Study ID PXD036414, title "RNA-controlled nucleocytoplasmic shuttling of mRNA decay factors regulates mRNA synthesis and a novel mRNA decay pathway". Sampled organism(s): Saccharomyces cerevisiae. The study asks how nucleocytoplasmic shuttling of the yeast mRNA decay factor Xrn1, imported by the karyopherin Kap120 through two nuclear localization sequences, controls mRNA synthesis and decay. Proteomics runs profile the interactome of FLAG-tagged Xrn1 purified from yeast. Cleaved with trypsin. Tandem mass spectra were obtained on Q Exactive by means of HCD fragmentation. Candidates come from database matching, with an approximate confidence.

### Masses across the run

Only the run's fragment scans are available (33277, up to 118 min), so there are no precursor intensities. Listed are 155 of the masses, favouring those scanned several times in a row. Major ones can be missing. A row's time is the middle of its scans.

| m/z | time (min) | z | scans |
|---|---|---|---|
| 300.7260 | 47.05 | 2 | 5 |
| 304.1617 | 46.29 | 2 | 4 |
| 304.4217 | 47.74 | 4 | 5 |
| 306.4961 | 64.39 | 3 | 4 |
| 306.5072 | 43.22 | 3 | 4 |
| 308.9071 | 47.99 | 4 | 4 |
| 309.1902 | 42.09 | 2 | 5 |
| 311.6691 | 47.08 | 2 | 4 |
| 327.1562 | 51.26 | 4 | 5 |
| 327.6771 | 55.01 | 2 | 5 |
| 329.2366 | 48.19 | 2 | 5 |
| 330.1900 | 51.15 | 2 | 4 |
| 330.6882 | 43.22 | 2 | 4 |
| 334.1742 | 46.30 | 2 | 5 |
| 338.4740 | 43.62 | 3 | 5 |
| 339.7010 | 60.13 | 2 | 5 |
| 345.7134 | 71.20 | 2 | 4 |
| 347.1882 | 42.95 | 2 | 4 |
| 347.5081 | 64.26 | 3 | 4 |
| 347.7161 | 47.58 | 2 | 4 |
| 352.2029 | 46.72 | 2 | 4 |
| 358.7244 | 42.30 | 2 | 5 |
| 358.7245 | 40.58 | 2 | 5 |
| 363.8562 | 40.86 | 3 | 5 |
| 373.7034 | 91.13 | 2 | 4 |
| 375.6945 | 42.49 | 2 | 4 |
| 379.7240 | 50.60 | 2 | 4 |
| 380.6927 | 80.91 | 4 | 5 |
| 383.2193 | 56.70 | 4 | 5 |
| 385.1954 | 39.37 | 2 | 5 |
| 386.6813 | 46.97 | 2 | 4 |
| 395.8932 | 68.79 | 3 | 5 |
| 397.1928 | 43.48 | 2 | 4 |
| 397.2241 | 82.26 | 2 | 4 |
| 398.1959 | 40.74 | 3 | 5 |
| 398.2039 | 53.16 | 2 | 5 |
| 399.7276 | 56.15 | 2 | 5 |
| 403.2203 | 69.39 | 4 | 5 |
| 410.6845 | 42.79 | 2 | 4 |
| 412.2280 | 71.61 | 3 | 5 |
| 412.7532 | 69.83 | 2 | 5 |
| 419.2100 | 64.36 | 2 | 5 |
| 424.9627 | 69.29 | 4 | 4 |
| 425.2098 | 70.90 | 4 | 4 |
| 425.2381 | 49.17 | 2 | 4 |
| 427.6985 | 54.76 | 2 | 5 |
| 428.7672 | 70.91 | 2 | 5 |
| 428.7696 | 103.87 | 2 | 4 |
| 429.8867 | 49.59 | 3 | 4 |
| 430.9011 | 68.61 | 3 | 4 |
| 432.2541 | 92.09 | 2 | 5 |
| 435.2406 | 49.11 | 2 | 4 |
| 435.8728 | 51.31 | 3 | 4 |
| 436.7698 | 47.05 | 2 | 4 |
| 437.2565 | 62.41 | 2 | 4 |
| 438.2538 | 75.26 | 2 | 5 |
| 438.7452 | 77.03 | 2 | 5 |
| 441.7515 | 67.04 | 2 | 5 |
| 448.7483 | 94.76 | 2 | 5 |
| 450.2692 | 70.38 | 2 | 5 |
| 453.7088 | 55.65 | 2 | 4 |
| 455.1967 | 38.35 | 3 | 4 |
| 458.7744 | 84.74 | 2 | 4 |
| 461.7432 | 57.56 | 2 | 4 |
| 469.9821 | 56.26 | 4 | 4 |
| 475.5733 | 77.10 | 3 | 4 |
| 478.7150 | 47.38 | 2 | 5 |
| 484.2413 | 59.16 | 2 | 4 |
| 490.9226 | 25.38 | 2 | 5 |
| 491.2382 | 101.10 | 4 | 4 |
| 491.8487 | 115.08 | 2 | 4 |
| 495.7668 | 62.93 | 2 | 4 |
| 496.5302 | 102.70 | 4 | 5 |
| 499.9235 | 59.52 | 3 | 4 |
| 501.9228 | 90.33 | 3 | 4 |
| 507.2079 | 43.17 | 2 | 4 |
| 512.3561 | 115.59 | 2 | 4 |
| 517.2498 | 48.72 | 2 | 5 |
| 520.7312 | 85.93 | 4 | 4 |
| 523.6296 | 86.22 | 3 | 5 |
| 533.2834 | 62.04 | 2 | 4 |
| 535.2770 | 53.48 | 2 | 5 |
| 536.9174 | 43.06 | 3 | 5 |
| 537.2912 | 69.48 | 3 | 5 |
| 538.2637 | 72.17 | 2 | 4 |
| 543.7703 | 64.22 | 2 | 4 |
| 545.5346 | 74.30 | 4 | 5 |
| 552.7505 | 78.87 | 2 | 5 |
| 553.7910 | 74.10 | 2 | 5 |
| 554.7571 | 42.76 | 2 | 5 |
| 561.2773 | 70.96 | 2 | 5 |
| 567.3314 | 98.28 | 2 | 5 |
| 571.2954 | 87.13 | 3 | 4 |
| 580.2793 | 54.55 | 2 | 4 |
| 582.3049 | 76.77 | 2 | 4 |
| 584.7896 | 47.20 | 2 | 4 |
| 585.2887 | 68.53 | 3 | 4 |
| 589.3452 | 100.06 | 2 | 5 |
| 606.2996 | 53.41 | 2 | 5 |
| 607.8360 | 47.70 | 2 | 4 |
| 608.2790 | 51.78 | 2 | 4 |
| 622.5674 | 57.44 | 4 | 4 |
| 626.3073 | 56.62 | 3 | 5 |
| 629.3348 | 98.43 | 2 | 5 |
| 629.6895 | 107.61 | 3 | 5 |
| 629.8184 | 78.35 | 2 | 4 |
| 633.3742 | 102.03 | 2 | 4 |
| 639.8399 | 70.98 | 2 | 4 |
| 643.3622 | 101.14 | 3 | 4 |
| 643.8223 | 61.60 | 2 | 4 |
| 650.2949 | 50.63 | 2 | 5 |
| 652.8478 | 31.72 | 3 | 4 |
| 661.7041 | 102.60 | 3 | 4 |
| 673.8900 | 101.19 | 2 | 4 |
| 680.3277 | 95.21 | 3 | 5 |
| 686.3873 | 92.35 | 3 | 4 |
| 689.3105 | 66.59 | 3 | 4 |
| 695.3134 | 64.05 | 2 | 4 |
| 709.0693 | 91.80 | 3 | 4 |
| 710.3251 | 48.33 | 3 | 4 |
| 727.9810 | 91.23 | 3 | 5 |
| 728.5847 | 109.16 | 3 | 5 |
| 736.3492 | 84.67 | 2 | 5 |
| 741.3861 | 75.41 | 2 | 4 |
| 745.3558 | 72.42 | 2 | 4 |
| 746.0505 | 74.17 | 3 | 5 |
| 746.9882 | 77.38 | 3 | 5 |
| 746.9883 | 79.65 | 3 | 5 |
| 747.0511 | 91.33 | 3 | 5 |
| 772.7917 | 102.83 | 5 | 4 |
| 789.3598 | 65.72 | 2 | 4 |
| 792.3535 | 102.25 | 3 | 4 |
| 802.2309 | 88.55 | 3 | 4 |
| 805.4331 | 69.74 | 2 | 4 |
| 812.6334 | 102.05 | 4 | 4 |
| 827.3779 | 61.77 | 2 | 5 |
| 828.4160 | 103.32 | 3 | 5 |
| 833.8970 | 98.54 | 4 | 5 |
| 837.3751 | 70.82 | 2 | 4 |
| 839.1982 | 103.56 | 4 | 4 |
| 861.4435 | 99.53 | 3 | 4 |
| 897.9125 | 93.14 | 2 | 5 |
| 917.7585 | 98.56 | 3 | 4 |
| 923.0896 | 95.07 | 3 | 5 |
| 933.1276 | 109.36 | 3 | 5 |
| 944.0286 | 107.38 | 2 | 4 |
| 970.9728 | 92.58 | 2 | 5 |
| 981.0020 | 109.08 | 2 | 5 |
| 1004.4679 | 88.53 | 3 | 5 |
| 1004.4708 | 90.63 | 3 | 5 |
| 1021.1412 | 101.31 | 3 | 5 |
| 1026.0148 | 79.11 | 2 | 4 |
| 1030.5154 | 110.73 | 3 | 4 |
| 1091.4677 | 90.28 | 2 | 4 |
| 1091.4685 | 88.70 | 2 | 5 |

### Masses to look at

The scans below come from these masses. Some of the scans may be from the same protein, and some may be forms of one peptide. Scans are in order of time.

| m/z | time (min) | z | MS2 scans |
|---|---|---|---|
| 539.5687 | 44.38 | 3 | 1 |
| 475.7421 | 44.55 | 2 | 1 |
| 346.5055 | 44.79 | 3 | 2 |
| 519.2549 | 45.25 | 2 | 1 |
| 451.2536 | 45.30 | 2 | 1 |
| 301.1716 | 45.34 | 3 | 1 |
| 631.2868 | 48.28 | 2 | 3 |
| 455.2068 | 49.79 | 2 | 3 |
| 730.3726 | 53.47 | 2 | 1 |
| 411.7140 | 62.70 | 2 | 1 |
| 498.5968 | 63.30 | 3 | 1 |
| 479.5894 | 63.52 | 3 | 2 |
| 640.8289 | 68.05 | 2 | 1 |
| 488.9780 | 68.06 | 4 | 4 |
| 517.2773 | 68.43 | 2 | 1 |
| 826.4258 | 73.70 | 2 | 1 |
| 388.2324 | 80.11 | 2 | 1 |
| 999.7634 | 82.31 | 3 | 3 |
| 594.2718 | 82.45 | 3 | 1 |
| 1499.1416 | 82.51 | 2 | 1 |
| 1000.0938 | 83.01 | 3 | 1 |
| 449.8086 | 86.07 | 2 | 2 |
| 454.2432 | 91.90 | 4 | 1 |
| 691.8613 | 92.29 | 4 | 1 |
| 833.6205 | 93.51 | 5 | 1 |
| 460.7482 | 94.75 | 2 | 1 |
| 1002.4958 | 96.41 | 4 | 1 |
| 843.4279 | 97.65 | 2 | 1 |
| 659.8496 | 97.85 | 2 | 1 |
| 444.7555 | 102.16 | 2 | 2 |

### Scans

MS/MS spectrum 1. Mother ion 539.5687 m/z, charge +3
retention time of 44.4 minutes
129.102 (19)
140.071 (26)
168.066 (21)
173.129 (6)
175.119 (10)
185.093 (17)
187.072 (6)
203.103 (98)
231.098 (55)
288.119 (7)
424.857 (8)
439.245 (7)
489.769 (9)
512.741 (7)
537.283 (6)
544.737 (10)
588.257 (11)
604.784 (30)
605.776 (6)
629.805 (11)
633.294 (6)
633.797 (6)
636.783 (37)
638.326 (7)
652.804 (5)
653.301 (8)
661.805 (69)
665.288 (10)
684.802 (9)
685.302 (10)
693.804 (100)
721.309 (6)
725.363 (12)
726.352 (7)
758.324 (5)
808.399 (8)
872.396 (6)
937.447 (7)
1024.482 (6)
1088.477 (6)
Suggested sequence: TEGGPSSEM[+15.9949]STSM[+15.9949]KR, very strong, 99%
Labelled peaks: 175.12 [y1], 185.09 [internal PS], 187.07 [internal EG], 203.10 [a2], 231.10 [b2], 288.12 [b3], 512.74 [y9-CH4SO++], 537.28 [y4], 544.74 [y9++], 588.26 [y10++], 604.78 [y11-CH4SO++], 633.29 [y12-CH4SO++], 633.80 [y12-CH4SO++ 13C], 636.78 [y11++], 638.33 [y5], 661.81 [y13-CH4SO++], 665.29 [y12++], 684.80 [y13-H2O++], 685.30 [y13-H2O++ 13C], 693.80 [y13++], 725.36 [y6], 758.32 [y14++], 808.40 [y7-CH4SO], 872.40 [y7], 937.45 [y8-CH4SO], 1088.48 [y9]

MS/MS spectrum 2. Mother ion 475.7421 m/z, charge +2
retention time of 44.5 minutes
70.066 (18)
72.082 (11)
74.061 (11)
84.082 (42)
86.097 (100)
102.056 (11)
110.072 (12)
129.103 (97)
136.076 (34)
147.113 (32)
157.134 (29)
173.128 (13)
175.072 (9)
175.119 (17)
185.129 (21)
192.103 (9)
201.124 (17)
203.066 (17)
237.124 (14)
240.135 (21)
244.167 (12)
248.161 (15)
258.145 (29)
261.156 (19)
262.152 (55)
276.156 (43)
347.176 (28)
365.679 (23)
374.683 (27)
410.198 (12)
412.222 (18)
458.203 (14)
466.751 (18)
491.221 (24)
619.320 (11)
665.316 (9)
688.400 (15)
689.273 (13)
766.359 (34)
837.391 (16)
Suggested sequence: IATNTDSTK, very strong, 99%
Labelled peaks: 74.06 [immonium T], 84.08 [immonium K-NH3], 86.10 [immonium L/I], 129.10 [y1-H2O], 147.11 [y1], 157.13 [a2], 185.13 [b2], 248.16 [y2], 410.20 [y8-H2O++], 665.32 [y6], 766.36 [y7], 837.39 [y8]

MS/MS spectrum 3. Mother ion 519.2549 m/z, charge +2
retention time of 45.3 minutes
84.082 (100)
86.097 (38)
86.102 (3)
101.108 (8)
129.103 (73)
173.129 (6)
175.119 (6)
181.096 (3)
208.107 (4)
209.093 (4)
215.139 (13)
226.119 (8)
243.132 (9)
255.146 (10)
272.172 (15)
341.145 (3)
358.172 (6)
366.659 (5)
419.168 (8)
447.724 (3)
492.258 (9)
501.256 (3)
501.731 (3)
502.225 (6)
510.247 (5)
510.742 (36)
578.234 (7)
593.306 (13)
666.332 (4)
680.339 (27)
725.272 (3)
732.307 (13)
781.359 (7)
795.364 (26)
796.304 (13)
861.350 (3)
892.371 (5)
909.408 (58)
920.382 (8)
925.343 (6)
Suggested sequence: KNDSTGYPR, very strong, 99%
Labelled peaks: 84.08 [immonium K-NH3], 101.11 [a1], 175.12 [y1], 226.12 [b2-NH3], 255.15 [y2-NH3], 272.17 [y2], 341.15 [b3-NH3], 358.17 [b3], 492.26 [y4], 510.25 [precursor-H2O++], 510.74 [precursor-NH3++], 593.31 [y5], 680.34 [y6], 795.36 [y7], 909.41 [y8]

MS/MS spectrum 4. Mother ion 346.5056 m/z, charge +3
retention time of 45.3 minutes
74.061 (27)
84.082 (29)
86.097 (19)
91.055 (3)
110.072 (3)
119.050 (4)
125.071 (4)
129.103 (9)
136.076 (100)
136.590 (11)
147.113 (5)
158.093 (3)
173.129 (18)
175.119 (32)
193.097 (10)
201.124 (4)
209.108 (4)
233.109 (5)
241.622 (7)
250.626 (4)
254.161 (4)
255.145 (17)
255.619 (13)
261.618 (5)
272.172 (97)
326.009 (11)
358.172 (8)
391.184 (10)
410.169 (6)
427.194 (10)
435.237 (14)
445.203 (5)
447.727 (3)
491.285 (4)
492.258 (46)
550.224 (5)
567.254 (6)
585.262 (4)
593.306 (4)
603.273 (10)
The same neutral mass as scan 3, in a different charge state and at about the same time. The peaks in common include that scan's b3, y1, y2, y4 and y5.
Suggested sequence: KNDSTGYPR, very strong, 99%
Labelled peaks: 74.06 [immonium T], 84.08 [immonium K-NH3], 136.08 [immonium Y], 136.59 [y2++], 158.09 [y1-NH3], 175.12 [y1], 254.16 [y2-H2O], 255.15 [y2-NH3], 272.17 [y2], 358.17 [b3], 427.19 [b4-H2O], 435.24 [y3], 445.20 [b4], 492.26 [y4], 585.26 [b6-H2O], 593.31 [y5], 603.27 [b6]

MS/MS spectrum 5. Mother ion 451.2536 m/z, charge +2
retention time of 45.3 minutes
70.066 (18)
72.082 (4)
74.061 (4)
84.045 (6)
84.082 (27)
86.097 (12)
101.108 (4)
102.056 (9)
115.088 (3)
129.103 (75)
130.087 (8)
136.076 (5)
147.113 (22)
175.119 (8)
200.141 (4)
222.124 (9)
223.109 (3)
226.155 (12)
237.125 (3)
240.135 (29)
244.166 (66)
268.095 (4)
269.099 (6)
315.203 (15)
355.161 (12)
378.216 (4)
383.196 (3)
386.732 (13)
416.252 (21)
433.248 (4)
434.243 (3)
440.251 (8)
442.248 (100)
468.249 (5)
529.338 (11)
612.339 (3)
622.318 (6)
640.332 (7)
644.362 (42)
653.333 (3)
Suggested sequence: EKDITAPK, very strong, 99%
Labelled peaks: 70.07 [immonium P], 74.06 [immonium T], 84.05 [immonium E-H2O], 84.08 [immonium K-NH3], 86.10 [immonium L/I], 101.11 [immonium K], 102.06 [a1], 129.10 [y1-H2O], 130.09 [y1-NH3], 147.11 [y1], 226.16 [y2-H2O], 240.14 [b2-H2O], 244.17 [y2], 315.20 [y3], 355.16 [b3-H2O], 378.22 [y7-NH3++], 386.73 [y7++], 416.25 [y4], 442.25 [precursor-H2O++], 468.25 [b4-H2O], 529.34 [y5], 640.33 [b6-H2O], 644.36 [y6]

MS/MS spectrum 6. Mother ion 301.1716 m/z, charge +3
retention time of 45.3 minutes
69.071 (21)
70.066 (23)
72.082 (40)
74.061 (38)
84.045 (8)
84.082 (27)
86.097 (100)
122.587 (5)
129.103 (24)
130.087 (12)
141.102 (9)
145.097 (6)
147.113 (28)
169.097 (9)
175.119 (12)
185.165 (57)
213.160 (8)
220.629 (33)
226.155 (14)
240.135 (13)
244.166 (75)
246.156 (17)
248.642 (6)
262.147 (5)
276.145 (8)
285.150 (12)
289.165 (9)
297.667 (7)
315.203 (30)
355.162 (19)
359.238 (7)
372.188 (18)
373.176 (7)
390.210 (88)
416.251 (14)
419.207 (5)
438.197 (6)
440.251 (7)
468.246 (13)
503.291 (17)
Same neutral mass as scan 5, at another charge and at about the same time. Recurring here: that scan's y1, y2, y3 and y4.
Suggested sequence: EKDITAPK, very strong, 99%
Labelled peaks: 70.07 [immonium P], 74.06 [y1++], 84.05 [immonium E-H2O], 84.08 [immonium K-NH3], 86.10 [immonium L/I], 122.59 [y2++], 129.10 [y1-H2O], 130.09 [y1-NH3], 141.10 [internal AP-CO], 147.11 [y1], 169.10 [internal AP], 226.16 [y2-H2O], 240.14 [b2-H2O], 244.17 [y2], 285.15 [b5-H2O++], 315.20 [y3], 355.16 [b3-H2O], 373.18 [b3], 416.25 [y4], 468.25 [b4-H2O]

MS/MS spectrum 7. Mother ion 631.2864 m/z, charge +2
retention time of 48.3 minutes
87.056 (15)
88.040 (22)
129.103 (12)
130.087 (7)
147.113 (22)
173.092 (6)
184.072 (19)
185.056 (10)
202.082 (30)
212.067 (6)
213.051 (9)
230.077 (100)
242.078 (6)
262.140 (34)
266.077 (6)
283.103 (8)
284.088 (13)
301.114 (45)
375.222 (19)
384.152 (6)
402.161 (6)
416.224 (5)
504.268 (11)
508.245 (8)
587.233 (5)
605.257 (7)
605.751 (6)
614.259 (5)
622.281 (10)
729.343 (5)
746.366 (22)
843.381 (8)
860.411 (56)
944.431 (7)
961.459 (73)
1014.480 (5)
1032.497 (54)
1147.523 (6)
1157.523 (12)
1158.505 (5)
Suggested sequence: NDATNNQELDK, very strong, 99%
Labelled peaks: 87.06 [a1], 88.04 [immonium D], 129.10 [y1-H2O], 130.09 [y1-NH3], 147.11 [y1], 173.09 [internal AT], 202.08 [a2], 212.07 [b2-H2O], 213.05 [b2-NH3], 230.08 [b2], 262.14 [y2], 283.10 [b3-H2O], 284.09 [b3-NH3], 301.11 [b3], 375.22 [y3], 384.15 [b4-H2O], 402.16 [b4], 504.27 [y4], 622.28 [precursor-H2O++], 729.34 [y6-NH3], 746.37 [y6], 843.38 [y7-NH3], 860.41 [y7], 944.43 [y8-NH3], 961.46 [y8], 1014.48 [y9-H2O], 1032.50 [y9], 1147.52 [y10]

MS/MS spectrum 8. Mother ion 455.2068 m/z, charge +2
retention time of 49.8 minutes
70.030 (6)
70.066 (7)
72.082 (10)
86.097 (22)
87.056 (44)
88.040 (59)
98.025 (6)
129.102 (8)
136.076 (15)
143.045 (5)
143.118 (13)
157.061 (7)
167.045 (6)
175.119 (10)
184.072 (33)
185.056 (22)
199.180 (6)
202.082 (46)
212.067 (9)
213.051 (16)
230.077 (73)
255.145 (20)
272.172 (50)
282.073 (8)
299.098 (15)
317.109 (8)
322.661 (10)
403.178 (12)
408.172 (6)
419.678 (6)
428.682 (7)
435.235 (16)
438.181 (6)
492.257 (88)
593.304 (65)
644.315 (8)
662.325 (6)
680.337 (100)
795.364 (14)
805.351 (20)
Relative to scan 4, the neutral mass is about 128.10 Da lighter. Shared peaks include that scan's y1, y2, y3, y4 and y5. Shifted by that mass: that scan's b3 to 230.08 (b2 here), b4 to 317.11 (b3 here).
Suggested sequence: NDSTGYPR, very strong, 99%
Labelled peaks: 70.07 [immonium P], 87.06 [a1], 88.04 [immonium D], 136.08 [immonium Y], 175.12 [y1], 202.08 [a2], 212.07 [b2-H2O], 213.05 [b2-NH3], 230.08 [b2], 255.15 [y2-NH3], 272.17 [y2], 299.10 [b3-H2O], 317.11 [b3], 435.24 [y3], 492.26 [y4], 593.30 [y5], 662.33 [y6-H2O], 680.34 [y6], 795.36 [y7]

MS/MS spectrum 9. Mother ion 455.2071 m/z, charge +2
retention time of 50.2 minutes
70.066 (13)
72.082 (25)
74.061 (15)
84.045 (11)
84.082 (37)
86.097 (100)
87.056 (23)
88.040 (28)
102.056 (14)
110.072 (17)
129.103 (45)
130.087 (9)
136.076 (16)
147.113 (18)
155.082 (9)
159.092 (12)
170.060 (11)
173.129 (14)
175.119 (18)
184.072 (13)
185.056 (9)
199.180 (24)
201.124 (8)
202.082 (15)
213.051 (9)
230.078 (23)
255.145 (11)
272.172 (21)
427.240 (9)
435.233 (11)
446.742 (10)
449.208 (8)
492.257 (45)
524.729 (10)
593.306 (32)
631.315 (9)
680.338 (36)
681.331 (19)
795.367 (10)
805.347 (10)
Same precursor as scan 8 and at about the same time. Recurring here: scan 8's b2, y1, y2, y3, y4, y5, y6 and y7.
Suggested sequence: NDSTGYPR, very strong, 99%
Labelled peaks: 70.07 [immonium P], 74.06 [immonium T], 87.06 [a1], 88.04 [immonium D], 136.08 [immonium Y], 175.12 [y1], 202.08 [a2], 213.05 [b2-NH3], 230.08 [b2], 255.15 [y2-NH3], 272.17 [y2], 435.23 [y3], 492.26 [y4], 593.31 [y5], 680.34 [y6], 795.37 [y7]

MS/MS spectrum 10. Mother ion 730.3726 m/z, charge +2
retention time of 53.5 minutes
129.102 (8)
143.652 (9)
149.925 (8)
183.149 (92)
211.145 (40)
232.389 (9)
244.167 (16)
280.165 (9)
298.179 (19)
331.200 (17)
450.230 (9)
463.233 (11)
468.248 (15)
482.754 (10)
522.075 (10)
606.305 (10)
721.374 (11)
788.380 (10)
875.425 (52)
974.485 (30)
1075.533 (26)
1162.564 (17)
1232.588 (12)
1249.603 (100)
Suggested sequence: PISSTVSSNQQSPK, very strong, 99%
Labelled peaks: 129.10 [y1-H2O], 183.15 [a2], 211.15 [b2], 244.17 [y2], 280.17 [b3-H2O], 298.18 [b3], 331.20 [y3], 468.25 [b5-H2O], 721.37 [precursor-H2O++], 788.38 [y7], 875.43 [y8], 974.49 [y9], 1075.53 [y10], 1162.56 [y11], 1232.59 [y12-NH3], 1249.60 [y12]

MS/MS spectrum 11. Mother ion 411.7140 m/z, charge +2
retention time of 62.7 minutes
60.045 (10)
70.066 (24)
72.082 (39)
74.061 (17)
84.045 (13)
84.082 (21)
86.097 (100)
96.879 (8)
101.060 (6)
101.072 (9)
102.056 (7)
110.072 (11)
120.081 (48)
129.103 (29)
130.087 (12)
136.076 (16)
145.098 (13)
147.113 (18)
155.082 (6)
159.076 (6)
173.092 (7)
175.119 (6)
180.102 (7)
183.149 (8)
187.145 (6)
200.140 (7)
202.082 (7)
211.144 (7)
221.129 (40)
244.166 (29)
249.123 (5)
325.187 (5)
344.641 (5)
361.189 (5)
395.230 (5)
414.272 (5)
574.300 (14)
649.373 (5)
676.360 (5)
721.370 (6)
Suggested sequence: TFC[+57.0215]AVPK, very strong, 99%
Labelled peaks: 70.07 [immonium P], 72.08 [immonium V], 74.06 [a1], 84.08 [immonium K-NH3], 120.08 [immonium F], 129.10 [y1-H2O], 130.09 [y1-NH3], 147.11 [y1], 221.13 [a2], 244.17 [y2], 249.12 [b2], 361.19 [y6++], 414.27 [y4], 574.30 [y5], 721.37 [y6]

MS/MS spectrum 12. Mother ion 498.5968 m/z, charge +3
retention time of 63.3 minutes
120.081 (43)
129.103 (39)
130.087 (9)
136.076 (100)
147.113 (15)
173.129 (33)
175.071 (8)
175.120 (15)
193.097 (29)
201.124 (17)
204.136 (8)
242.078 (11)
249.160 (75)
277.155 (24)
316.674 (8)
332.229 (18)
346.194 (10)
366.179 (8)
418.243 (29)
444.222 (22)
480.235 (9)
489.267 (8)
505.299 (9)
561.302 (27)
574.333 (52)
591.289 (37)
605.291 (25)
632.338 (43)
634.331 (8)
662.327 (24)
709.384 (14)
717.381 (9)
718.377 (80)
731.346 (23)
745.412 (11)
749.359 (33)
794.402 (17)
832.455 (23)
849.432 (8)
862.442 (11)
Suggested sequence: RGETFASLANDK[+57.0215]K, moderate, 75% / something else, very weak, 25%
Labelled peaks: 120.08 [immonium F], 129.10 [y1-H2O], 130.09 [y1-NH3], 147.11 [y1], 316.67 [y5++], 332.23 [y2], 366.18 [b7-H2O++], 444.22 [b4], 561.30 [y4], 591.29 [b5], 632.34 [y5], 634.33 [a6], 662.33 [b6], 731.35 [b7-H2O], 749.36 [b7], 832.46 [y7], 862.44 [b8]

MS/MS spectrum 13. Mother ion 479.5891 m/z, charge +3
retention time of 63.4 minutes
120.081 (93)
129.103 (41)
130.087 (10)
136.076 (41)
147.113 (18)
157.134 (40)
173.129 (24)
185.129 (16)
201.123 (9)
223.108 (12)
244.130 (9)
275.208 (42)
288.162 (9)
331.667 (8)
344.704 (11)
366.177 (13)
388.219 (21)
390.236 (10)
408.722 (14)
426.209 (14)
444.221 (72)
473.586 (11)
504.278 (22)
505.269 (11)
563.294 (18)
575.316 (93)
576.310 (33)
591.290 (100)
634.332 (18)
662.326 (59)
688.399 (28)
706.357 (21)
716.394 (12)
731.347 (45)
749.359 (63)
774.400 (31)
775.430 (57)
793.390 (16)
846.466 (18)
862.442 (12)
Suggested sequence: RGETFASLANDKK, very strong, 99%
Labelled peaks: 120.08 [immonium F], 129.10 [y1-H2O], 130.09 [y1-NH3], 147.11 [y1], 157.13 [internal LA-CO], 173.13 [internal SL-CO], 185.13 [internal LA], 201.12 [internal SL], 244.13 [y4-NH3++], 275.21 [y2], 288.16 [y5++], 331.67 [b6++], 344.70 [y6++], 366.18 [b7-H2O++], 388.22 [y7++], 390.24 [y3], 426.21 [b4-H2O], 444.22 [b4], 473.59 [precursor-H2O+++], 504.28 [y4], 563.29 [a5], 575.32 [y5], 591.29 [b5], 634.33 [a6], 662.33 [b6], 688.40 [y6], 731.35 [b7-H2O], 749.36 [b7], 775.43 [y7], 846.47 [y8], 862.44 [b8]

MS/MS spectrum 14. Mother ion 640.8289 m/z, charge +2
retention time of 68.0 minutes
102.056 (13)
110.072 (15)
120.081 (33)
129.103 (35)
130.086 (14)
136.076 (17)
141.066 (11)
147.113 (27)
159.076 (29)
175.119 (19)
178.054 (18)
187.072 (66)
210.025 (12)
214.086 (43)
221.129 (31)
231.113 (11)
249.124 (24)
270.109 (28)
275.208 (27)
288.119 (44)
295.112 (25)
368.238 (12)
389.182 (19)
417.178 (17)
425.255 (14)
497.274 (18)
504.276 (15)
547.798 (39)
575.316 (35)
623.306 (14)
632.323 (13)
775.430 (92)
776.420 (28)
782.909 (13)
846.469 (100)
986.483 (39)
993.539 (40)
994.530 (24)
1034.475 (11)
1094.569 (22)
Compared with scan 13, this peptide measures about 156.10 Da lighter. Recurring here: that scan's y1, y2, y4, y5, y7 and y8. Shifted by that mass: scan 13's b4 to 288.12 (b3 here).
Suggested sequence: GETFASLANDKK, very strong, 99%
Labelled peaks: 102.06 [immonium E], 120.08 [immonium F], 129.10 [y1-H2O], 130.09 [y1-NH3], 147.11 [y1], 159.08 [a2], 187.07 [b2], 221.13 [internal TF-CO], 231.11 [internal TF-H2O], 249.12 [internal TF], 270.11 [b3-H2O], 275.21 [y2], 288.12 [b3], 417.18 [b4-H2O], 497.27 [y9++], 504.28 [y4], 547.80 [y10++], 575.32 [y5], 632.32 [precursor-NH3++], 775.43 [y7], 846.47 [y8], 993.54 [y9]

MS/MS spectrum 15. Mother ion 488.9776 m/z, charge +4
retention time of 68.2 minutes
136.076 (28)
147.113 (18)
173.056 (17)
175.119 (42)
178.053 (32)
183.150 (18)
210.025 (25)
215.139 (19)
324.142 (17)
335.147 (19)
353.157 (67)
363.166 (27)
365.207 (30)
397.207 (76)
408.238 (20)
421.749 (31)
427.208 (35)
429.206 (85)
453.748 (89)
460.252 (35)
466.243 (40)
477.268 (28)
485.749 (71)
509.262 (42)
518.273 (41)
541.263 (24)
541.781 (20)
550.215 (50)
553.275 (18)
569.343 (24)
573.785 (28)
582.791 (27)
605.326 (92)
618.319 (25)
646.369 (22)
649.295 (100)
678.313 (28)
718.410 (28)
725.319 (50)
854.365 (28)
Suggested sequence: SQHLSGDEEIMM[+31.9898]M[+15.9949]LKR, weak, 40% / SQHLSGDEEIM[+15.9949]M[+31.9898]MLKR, very weak, 25% / SQHLSGDEEIM[+15.9949]MM[+31.9898]LKR, very weak, 25%
The fragments leave the site open.
Labelled peaks (first sequence): 175.12 [y1], 335.15 [b3-H2O], 353.16 [b3], 363.17 [b7++], 397.21 [y6-CH4SO++], 429.21 [y6++], 453.75 [y7-CH4SO++], 466.24 [b4], 485.75 [y7++], 541.26 [y8-H2O++], 553.28 [b5], 725.32 [b7], 854.37 [b8]

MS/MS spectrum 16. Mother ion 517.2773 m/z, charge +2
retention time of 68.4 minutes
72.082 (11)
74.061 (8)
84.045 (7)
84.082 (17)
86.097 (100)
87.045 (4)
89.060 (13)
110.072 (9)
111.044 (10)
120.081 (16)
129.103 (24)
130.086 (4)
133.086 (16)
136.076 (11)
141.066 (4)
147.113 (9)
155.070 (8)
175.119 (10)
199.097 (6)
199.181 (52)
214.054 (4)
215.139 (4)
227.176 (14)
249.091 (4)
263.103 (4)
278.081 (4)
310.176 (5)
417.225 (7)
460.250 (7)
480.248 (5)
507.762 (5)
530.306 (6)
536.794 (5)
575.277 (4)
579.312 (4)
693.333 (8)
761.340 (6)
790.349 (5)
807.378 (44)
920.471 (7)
Suggested sequence: LLNM[+31.9898]LQNR, strong, 90%
Labelled peaks: 84.05 [immonium Q-NH3], 86.10 [immonium L/I], 175.12 [y1], 199.18 [a2], 227.18 [b2], 278.08 [internal NM[+31.9898]], 417.23 [y3], 530.31 [y4], 693.33 [y5], 790.35 [y6-NH3], 807.38 [y6], 920.47 [y7]

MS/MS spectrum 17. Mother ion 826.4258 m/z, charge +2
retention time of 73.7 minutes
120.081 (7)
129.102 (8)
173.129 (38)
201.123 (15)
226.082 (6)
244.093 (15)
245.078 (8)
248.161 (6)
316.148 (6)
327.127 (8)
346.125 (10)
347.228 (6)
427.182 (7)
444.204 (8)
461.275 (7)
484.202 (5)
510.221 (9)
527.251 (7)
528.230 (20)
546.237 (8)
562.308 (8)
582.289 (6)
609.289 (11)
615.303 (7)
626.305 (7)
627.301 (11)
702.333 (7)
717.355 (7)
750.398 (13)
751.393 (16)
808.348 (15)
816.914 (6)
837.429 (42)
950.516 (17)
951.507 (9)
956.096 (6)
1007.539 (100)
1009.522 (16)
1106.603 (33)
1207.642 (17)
Suggested sequence: SIN[+0.9840]ETVGLSSTTNTVK, very strong, 99%
Labelled peaks: 129.10 [y1-H2O], 173.13 [a2], 201.12 [b2], 245.08 [internal N[+0.9840]E], 316.15 [b3], 346.13 [internal N[+0.9840]ET], 347.23 [y3], 427.18 [b4-H2O], 461.28 [y4], 528.23 [b5-H2O], 546.24 [b5], 627.30 [b6-H2O], 702.33 [b7], 717.36 [y14-H2O++], 750.40 [y7], 837.43 [y8], 950.52 [y9], 1007.54 [y10], 1106.60 [y11], 1207.64 [y12]

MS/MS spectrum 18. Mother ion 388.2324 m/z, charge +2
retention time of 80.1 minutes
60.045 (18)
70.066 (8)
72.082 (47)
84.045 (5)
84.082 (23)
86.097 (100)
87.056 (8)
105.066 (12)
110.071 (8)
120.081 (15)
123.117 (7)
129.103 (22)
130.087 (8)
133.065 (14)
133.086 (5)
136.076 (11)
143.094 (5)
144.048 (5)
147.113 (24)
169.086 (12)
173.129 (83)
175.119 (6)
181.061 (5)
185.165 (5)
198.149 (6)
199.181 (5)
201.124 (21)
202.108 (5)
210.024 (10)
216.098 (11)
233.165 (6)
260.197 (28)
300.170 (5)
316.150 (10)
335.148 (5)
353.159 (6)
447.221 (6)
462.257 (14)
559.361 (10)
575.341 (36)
Suggested sequence: SLISDLK, strong, 90%
Labelled peaks: 60.05 [a1], 84.08 [immonium K-NH3], 86.10 [immonium L/I], 129.10 [y1-H2O], 130.09 [y1-NH3], 147.11 [y1], 173.13 [a2], 201.12 [b2], 260.20 [y2], 316.15 [internal ISD], 462.26 [y4], 575.34 [y5]

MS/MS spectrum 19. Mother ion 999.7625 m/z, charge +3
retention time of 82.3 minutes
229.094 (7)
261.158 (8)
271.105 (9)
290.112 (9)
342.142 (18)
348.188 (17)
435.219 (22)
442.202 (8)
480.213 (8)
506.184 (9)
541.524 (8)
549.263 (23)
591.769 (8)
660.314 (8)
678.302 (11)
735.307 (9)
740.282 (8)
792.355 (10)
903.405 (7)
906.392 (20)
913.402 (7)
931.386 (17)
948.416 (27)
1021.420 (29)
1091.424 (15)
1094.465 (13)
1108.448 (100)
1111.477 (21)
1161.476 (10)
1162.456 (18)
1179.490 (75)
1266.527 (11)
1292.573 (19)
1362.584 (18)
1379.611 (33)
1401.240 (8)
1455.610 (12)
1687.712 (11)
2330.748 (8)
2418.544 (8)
Suggested sequence: NSSAFNNNVYATDGYSLASDNNENSSNK, very strong, 99%
Labelled peaks: 229.09 [internal NN], 261.16 [y2], 271.11 [b3-H2O], 342.14 [b4-H2O], 348.19 [y3], 435.22 [y4], 442.20 [internal NNNV], 549.26 [y5], 678.30 [y6], 735.31 [b7], 792.36 [y7], 906.39 [y8], 931.39 [b9-NH3], 948.42 [b9], 1021.42 [y9], 1091.42 [y10-NH3], 1094.47 [b10-NH3], 1108.45 [y10], 1111.48 [b10], 1161.48 [y11-H2O], 1162.46 [y11-NH3], 1179.49 [y11], 1266.53 [b12-NH3], 1292.57 [y12], 1362.58 [y13-NH3], 1379.61 [y13], 1455.61 [b14], 1687.71 [b16-H2O]

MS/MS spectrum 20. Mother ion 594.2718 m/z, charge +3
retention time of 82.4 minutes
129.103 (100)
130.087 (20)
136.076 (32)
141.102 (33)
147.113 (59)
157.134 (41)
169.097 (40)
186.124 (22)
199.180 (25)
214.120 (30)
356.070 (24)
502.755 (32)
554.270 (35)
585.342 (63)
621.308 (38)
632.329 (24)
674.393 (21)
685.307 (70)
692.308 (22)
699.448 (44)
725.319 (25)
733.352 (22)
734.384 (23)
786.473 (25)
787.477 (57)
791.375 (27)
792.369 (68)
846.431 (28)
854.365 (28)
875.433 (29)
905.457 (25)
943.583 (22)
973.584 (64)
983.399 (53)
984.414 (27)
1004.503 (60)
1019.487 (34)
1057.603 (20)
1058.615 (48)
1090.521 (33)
Suggested sequence: SQHLSGDEEIMM[+15.9949]M[+15.9949]LK, moderate, 80% / SQHLSGDEEIM[+15.9949]M[+15.9949]MLK, very weak, 5% / something else, very weak, 15%
The fragments leave the site open.
Labelled peaks (first sequence): 129.10 [y1-H2O], 130.09 [y1-NH3], 147.11 [y1], 554.27 [y4], 621.31 [y5-CH4SO], 685.31 [y5], 725.32 [b7], 854.37 [b8], 983.40 [b9]

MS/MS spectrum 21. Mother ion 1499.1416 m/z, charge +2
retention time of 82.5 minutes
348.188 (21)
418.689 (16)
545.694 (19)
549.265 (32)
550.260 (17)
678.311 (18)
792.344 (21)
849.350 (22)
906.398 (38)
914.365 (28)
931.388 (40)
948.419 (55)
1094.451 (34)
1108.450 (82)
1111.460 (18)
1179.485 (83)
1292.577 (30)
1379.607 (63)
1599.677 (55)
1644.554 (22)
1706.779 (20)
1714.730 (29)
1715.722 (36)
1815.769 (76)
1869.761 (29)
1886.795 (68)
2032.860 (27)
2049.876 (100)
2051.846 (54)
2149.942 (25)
The same neutral mass as scan 19, in a different charge state and at about the same time. Recurring here: that scan's y5, y6, y7, y8, y10, y11, y12 and y13.
Suggested sequence: NSSAFNNNVYATDGYSLASDNNENSSNK, very strong, 99%
Labelled peaks: 348.19 [y3], 549.27 [y5], 678.31 [y6], 792.34 [y7], 849.35 [b8], 906.40 [y8], 931.39 [b9-NH3], 948.42 [b9], 1094.45 [b10-NH3], 1108.45 [y10], 1111.46 [b10], 1179.49 [y11], 1292.58 [y12], 1379.61 [y13], 1599.68 [y15], 1714.73 [y16], 1715.72 [y16 13C], 1815.77 [y17], 1869.76 [y18-NH3], 1886.80 [y18], 2032.86 [y19-NH3], 2049.88 [y19]

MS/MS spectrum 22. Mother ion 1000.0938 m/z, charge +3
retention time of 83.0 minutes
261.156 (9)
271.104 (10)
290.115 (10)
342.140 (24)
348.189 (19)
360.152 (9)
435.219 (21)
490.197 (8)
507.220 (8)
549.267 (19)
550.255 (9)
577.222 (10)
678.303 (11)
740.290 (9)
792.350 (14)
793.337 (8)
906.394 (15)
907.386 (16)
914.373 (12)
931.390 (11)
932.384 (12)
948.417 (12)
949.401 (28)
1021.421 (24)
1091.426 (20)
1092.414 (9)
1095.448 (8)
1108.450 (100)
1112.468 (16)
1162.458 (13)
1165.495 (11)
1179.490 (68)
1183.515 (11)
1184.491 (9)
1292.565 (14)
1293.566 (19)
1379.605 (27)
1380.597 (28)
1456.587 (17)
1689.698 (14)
Suggested sequence: NSSAFNN[+0.9840]NVYATDGYSLASDNNENSSNK, weak, 45% / NSSAFNNN[+0.9840]VYATDGYSLASDNNENSSNK, very weak, 25% / NSSAFN[+0.9840]NNVYATDGYSLASDNNENSSNK, very weak, 25%
The fragments leave the site open.
Labelled peaks (first sequence): 261.16 [y2], 271.10 [b3-H2O], 342.14 [b4-H2O], 348.19 [y3], 360.15 [b4], 435.22 [y4], 490.20 [b5-NH3], 507.22 [b5], 549.27 [y5], 678.30 [y6], 792.35 [y7], 906.39 [y8], 931.39 [b9-H2O], 932.38 [b9-NH3], 949.40 [b9], 1021.42 [y9], 1091.43 [y10-NH3], 1095.45 [b10-NH3], 1108.45 [y10], 1112.47 [b10], 1162.46 [y11-NH3], 1165.50 [b11-H2O], 1179.49 [y11], 1183.52 [b11], 1292.57 [y12], 1293.57 [y12 13C], 1379.61 [y13], 1380.60 [y13 13C], 1456.59 [b14]

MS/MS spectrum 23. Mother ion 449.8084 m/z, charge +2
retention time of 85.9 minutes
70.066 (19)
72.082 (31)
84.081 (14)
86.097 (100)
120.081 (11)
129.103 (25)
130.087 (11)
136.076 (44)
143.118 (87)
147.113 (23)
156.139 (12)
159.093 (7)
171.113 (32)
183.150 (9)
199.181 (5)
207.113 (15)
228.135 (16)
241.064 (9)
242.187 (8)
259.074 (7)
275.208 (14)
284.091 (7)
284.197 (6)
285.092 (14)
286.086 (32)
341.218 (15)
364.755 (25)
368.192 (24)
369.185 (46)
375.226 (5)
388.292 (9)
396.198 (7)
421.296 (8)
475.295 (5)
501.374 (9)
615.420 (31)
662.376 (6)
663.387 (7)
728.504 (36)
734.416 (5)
Suggested sequence: GLLNILKK, very strong, 99%
Labelled peaks: 84.08 [immonium K-NH3], 86.10 [immonium L/I], 129.10 [y1-H2O], 130.09 [y1-NH3], 143.12 [a2], 147.11 [y1], 171.11 [b2], 228.14 [internal LN], 242.19 [internal LK], 275.21 [y2], 284.20 [b3], 341.22 [internal LLN], 364.76 [y6++], 388.29 [y3], 421.30 [y7++], 501.37 [y4], 615.42 [y5], 728.50 [y6]

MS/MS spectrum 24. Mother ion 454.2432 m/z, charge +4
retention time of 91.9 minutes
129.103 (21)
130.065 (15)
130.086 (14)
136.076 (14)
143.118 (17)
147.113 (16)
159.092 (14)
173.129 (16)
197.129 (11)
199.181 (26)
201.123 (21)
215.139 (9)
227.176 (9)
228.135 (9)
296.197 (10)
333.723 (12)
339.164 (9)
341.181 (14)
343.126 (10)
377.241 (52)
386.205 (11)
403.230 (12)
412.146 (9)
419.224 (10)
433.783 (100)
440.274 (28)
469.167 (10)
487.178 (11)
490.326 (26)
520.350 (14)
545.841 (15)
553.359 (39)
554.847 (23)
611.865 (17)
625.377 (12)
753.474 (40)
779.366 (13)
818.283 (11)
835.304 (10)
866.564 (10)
Suggested sequence: SN[+0.9840]GTSGSNELLSILHRK, strong, 95%
Labelled peaks: 129.10 [y1-H2O], 130.09 [y1-NH3], 147.11 [y1], 173.13 [internal LS-CO], 199.18 [internal LL-CO], 201.12 [internal LS], 227.18 [internal LL], 333.72 [y5++], 343.13 [b4-H2O], 377.24 [y6++], 433.78 [y7++], 440.27 [y3], 487.18 [b6-H2O], 490.33 [y8++], 545.84 [y9-H2O++], 553.36 [y4], 554.85 [y9++], 611.87 [y10++], 753.47 [y6], 818.28 [b9-NH3], 835.30 [b9], 866.56 [y7]

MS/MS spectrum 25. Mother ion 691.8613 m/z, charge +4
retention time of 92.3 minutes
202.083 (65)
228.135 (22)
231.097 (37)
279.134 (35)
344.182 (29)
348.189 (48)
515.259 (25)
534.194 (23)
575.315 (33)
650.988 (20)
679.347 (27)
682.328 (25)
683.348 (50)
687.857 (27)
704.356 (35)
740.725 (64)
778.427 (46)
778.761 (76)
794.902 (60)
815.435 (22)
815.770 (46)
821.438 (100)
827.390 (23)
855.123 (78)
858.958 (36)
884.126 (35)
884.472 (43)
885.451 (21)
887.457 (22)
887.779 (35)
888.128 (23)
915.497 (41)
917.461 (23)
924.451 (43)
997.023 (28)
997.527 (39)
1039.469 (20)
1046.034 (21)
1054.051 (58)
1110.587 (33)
Suggested sequence: NSTELLNYLKPKPLNDGYENISNK, very strong, 99%
Labelled peaks: 202.08 [b2], 228.14 [internal LN], 231.10 [internal TE], 344.18 [internal TEL], 348.19 [y3], 575.32 [y5], 682.33 [y12++], 704.36 [y6], 740.73 [y19+++], 778.43 [y20+++], 778.76 [y20+++ 13C], 794.90 [y14++], 821.44 [y21+++], 855.12 [y22+++], 858.96 [y15++], 884.13 [y23+++], 915.50 [y16++], 924.45 [y8], 997.02 [y17++], 997.53 [y17++ 13C], 1039.47 [y9], 1054.05 [y18++], 1110.59 [y19++]

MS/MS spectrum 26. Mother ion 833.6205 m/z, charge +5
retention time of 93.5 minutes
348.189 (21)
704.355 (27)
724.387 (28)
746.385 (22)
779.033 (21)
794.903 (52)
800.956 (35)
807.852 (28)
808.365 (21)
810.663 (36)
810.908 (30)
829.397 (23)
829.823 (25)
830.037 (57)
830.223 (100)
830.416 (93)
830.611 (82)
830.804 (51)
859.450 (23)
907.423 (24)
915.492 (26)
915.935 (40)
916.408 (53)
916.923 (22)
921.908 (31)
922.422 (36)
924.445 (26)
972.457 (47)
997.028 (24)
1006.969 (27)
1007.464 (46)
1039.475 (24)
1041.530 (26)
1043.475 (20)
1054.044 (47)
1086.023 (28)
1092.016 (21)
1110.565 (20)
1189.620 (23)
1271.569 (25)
Suggested sequence: RNDATNNQELDKNSTELLNYLKPKPLNDGYENISNK picked at isotope +1, strong, 90%
Labelled peaks: 348.19 [y3], 704.36 [y6], 746.39 [y13++], 794.90 [y14++], 829.82 [precursor-H2O^5], 907.42 [y8-NH3], 915.49 [y16++], 924.45 [y8], 972.46 [b17++], 997.03 [y17++], 1039.48 [y9], 1041.53 [precursor++++], 1054.04 [y18++], 1086.02 [b19++], 1271.57 [b11]

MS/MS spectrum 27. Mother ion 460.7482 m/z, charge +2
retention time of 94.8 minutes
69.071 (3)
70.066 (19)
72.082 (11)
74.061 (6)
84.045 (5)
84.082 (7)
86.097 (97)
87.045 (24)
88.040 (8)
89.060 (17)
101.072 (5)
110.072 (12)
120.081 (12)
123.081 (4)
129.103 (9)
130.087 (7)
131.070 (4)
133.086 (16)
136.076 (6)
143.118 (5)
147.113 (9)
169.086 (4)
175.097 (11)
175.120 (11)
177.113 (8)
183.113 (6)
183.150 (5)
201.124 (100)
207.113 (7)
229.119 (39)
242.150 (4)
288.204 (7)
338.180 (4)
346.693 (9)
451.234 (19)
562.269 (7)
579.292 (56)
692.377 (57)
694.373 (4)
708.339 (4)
Suggested sequence: DLLQM[+31.9898]LR, strong, 90%
Labelled peaks: 84.05 [immonium Q-NH3], 86.10 [immonium L/I], 88.04 [a1], 101.07 [immonium Q], 175.12 [y1], 201.12 [a2], 229.12 [b2], 242.15 [internal LQ], 288.20 [y2], 338.18 [y5-NH3++], 346.69 [y5++], 451.23 [y3], 562.27 [y4-NH3], 579.29 [y4], 692.38 [y5]

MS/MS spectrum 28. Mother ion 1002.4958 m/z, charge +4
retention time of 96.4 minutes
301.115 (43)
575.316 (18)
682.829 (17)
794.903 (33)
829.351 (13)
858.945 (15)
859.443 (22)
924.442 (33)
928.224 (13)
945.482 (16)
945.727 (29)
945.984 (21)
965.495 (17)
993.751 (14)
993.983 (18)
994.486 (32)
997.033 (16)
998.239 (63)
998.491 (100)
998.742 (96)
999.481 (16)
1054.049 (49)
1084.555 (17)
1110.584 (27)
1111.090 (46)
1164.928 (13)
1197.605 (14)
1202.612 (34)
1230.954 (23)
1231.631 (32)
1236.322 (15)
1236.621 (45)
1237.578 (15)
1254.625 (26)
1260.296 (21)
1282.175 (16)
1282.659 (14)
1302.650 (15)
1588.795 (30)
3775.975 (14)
Against scan 25, this peptide measures about 1242.54 Da heavier. Shared peaks include scan 25's y5, y8, y14++, y15++, y17++, y18++ and y19++.
Suggested sequence: NDATNNQELDKNSTELLNYLKPKPLNDGYENISNK, strong, 90%
Labelled peaks: 301.12 [b3], 575.32 [y5], 794.90 [y14++], 829.35 [b15-NH3++], 858.95 [y15++], 859.44 [y15++ 13C], 924.44 [y8], 997.03 [y17++], 998.24 [precursor-NH3++++], 998.49 [precursor-NH3++++ 13C], 998.74 [precursor-NH3++++ 13C2], 1054.05 [y18++], 1110.58 [y19++], 1111.09 [y19++ 13C], 1202.61 [y31+++], 1282.18 [y22++], 1588.80 [y14]

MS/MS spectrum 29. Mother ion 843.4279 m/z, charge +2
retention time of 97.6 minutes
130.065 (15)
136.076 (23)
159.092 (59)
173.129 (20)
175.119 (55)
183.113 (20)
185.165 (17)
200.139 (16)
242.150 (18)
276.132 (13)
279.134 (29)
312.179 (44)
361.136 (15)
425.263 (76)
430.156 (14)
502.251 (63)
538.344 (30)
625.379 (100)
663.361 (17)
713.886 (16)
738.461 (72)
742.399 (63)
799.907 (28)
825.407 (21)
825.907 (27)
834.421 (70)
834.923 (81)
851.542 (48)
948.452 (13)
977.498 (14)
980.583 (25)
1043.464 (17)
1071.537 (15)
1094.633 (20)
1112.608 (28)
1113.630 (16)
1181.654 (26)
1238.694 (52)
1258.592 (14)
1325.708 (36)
Compared with scan 24, the neutral mass is about 128.10 Da lighter. Shifted by that mass: that scan's y3 to 312.18 (y2 here), y4 to 425.26 (y3 here), y6 to 625.38 (y5 here), y7 to 738.46 (y6 here).
Suggested sequence: SN[+0.9840]GTSGSNELLSILHR, very strong, 99%
Labelled peaks: 175.12 [y1], 312.18 [y2], 361.14 [b4], 425.26 [y3], 430.16 [b5-H2O], 538.34 [y4], 625.38 [y5], 663.36 [y12++], 713.89 [y13++], 738.46 [y6], 742.40 [y14++], 799.91 [y15++], 834.42 [precursor-H2O++], 834.92 [precursor-NH3++], 851.54 [y7], 980.58 [y8], 1043.46 [b11-H2O], 1094.63 [y9], 1181.65 [y10], 1238.69 [y11], 1325.71 [y12]

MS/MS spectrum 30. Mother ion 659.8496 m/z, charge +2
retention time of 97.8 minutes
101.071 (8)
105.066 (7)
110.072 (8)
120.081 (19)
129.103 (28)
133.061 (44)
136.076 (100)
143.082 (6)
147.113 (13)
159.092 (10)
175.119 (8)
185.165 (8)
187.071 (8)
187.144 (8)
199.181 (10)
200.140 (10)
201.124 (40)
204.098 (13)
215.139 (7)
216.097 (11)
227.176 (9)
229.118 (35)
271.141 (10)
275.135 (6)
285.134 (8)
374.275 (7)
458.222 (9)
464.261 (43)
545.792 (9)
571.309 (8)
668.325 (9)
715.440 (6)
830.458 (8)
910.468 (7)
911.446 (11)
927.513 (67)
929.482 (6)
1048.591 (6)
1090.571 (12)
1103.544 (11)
Suggested sequence: DLYPDVENIIK, very strong, 99%
Labelled peaks: 129.10 [y1-H2O], 136.08 [immonium Y], 147.11 [y1], 199.18 [internal II-CO], 201.12 [a2], 227.18 [internal II], 229.12 [b2], 464.26 [y8++], 545.79 [y9++], 668.33 [internal PDVENI], 715.44 [y6], 830.46 [y7], 927.51 [y8], 1090.57 [y9]

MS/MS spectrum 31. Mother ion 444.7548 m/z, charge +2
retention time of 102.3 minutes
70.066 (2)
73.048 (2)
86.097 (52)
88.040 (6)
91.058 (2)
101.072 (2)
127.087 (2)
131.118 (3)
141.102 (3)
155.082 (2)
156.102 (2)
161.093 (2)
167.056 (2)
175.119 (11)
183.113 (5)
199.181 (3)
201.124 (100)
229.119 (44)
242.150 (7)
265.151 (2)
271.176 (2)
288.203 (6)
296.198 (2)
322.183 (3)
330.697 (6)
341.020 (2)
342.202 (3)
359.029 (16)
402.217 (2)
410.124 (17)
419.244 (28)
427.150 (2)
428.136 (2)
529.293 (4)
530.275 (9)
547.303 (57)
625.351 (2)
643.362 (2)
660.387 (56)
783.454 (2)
Against scan 27, the neutral mass is about 31.99 Da lighter. Recurring here: scan 27's b2, y1 and y2. Moved by the same mass, divided by the ion's charge: that scan's y3 to 419.24, y4 to 547.30, y5 to 660.39, y5++ to 330.70.
Suggested sequence: DLLQMLR, very strong, 99%
Labelled peaks: 86.10 [immonium L/I], 88.04 [a1], 101.07 [immonium Q], 175.12 [y1], 201.12 [a2], 229.12 [b2], 242.15 [internal LQ], 271.18 [y2-NH3], 288.20 [y2], 322.18 [y5-NH3++], 330.70 [y5++], 342.20 [b3], 402.22 [y3-NH3], 419.24 [y3], 529.29 [y4-H2O], 530.28 [y4-NH3], 547.30 [y4], 643.36 [y5-NH3], 660.39 [y5]

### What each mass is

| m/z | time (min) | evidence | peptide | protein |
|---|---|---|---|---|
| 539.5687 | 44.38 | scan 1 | TEGGPSSEM[+15.9949]STSM[+15.9949]KR | DCP2 |
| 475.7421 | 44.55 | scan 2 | IATNTDSTK | APL4 |
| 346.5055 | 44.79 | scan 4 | KNDSTGYPR | DCP2 |
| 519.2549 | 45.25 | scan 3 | KNDSTGYPR | DCP2 |
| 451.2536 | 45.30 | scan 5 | EKDITAPK | DCP2 |
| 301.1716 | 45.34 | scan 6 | EKDITAPK | DCP2 |
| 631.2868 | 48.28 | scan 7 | NDATNNQELDK | DCP2 |
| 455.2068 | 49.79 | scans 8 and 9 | NDSTGYPR | DCP2 |
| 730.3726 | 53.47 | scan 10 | PISSTVSSNQQSPK | DCP2 |
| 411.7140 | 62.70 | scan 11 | TFC[+57.0215]AVPK | APL4 |
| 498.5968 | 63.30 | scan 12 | RGETFASLANDK[+57.0215]K (uncertain) | DCP2, if the peptide is right |
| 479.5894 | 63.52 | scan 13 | RGETFASLANDKK | DCP2 |
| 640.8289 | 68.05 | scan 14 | GETFASLANDKK | DCP2 |
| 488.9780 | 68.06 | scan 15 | SQHLSGDEEIMM[+31.9898]M[+15.9949]LKR (site uncertain) | DCP2 |
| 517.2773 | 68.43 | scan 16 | LLNM[+31.9898]LQNR | DCP2 |
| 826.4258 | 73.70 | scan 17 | SIN[+0.9840]ETVGLSSTTNTVK | DCP2 |
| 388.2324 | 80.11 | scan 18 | SLISDLK | APL4 |
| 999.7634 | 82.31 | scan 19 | NSSAFNNNVYATDGYSLASDNNENSSNK | DCP2 |
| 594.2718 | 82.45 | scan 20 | SQHLSGDEEIMM[+15.9949]M[+15.9949]LK (site uncertain) | DCP2 |
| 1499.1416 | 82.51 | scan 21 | NSSAFNNNVYATDGYSLASDNNENSSNK | DCP2 |
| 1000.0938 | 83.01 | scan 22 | NSSAFNN[+0.9840]NVYATDGYSLASDNNENSSNK (site uncertain) | DCP2 |
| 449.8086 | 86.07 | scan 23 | GLLNILKK | DCP2 |
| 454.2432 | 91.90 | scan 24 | SN[+0.9840]GTSGSNELLSILHRK | DCP2 |
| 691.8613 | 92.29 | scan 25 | NSTELLNYLKPKPLNDGYENISNK | DCP2 |
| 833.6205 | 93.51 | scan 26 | RNDATNNQELDKNSTELLNYLKPKPLNDGYENISNK picked at isotope +1 | DCP2 |
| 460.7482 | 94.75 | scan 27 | DLLQM[+31.9898]LR | DCP2 |
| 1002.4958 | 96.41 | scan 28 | NDATNNQELDKNSTELLNYLKPKPLNDGYENISNK | DCP2 |
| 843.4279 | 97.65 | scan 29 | SN[+0.9840]GTSGSNELLSILHR | DCP2 |
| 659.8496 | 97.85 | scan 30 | DLYPDVENIIK | APL4 |
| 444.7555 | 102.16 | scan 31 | DLLQMLR | DCP2 |

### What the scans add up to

- Scans 1, 3, 4, 5, 6, 7, 8, 9, 10, 13, 14, 15, 16, 17, 19, 20, 21, 22, 23, 24, 25, 26, 27, 28, 29 and 31: 20 peptides of m7GpppN-mRNA hydrolase (DCP2, P53550). These scans cover residues 682-697, 707-719, 732-738, 740-769, 803-810, 826-891, 906-941 and 954-970 of its 970 residues. Scan 12 may belong here too.
- Scans 2, 11, 18 and 30: 4 peptides of AP-1 complex subunit gamma-1 (APL4, Q12028). These scans cover residues 137-147, 304-312 and 757-770 of its 832 residues.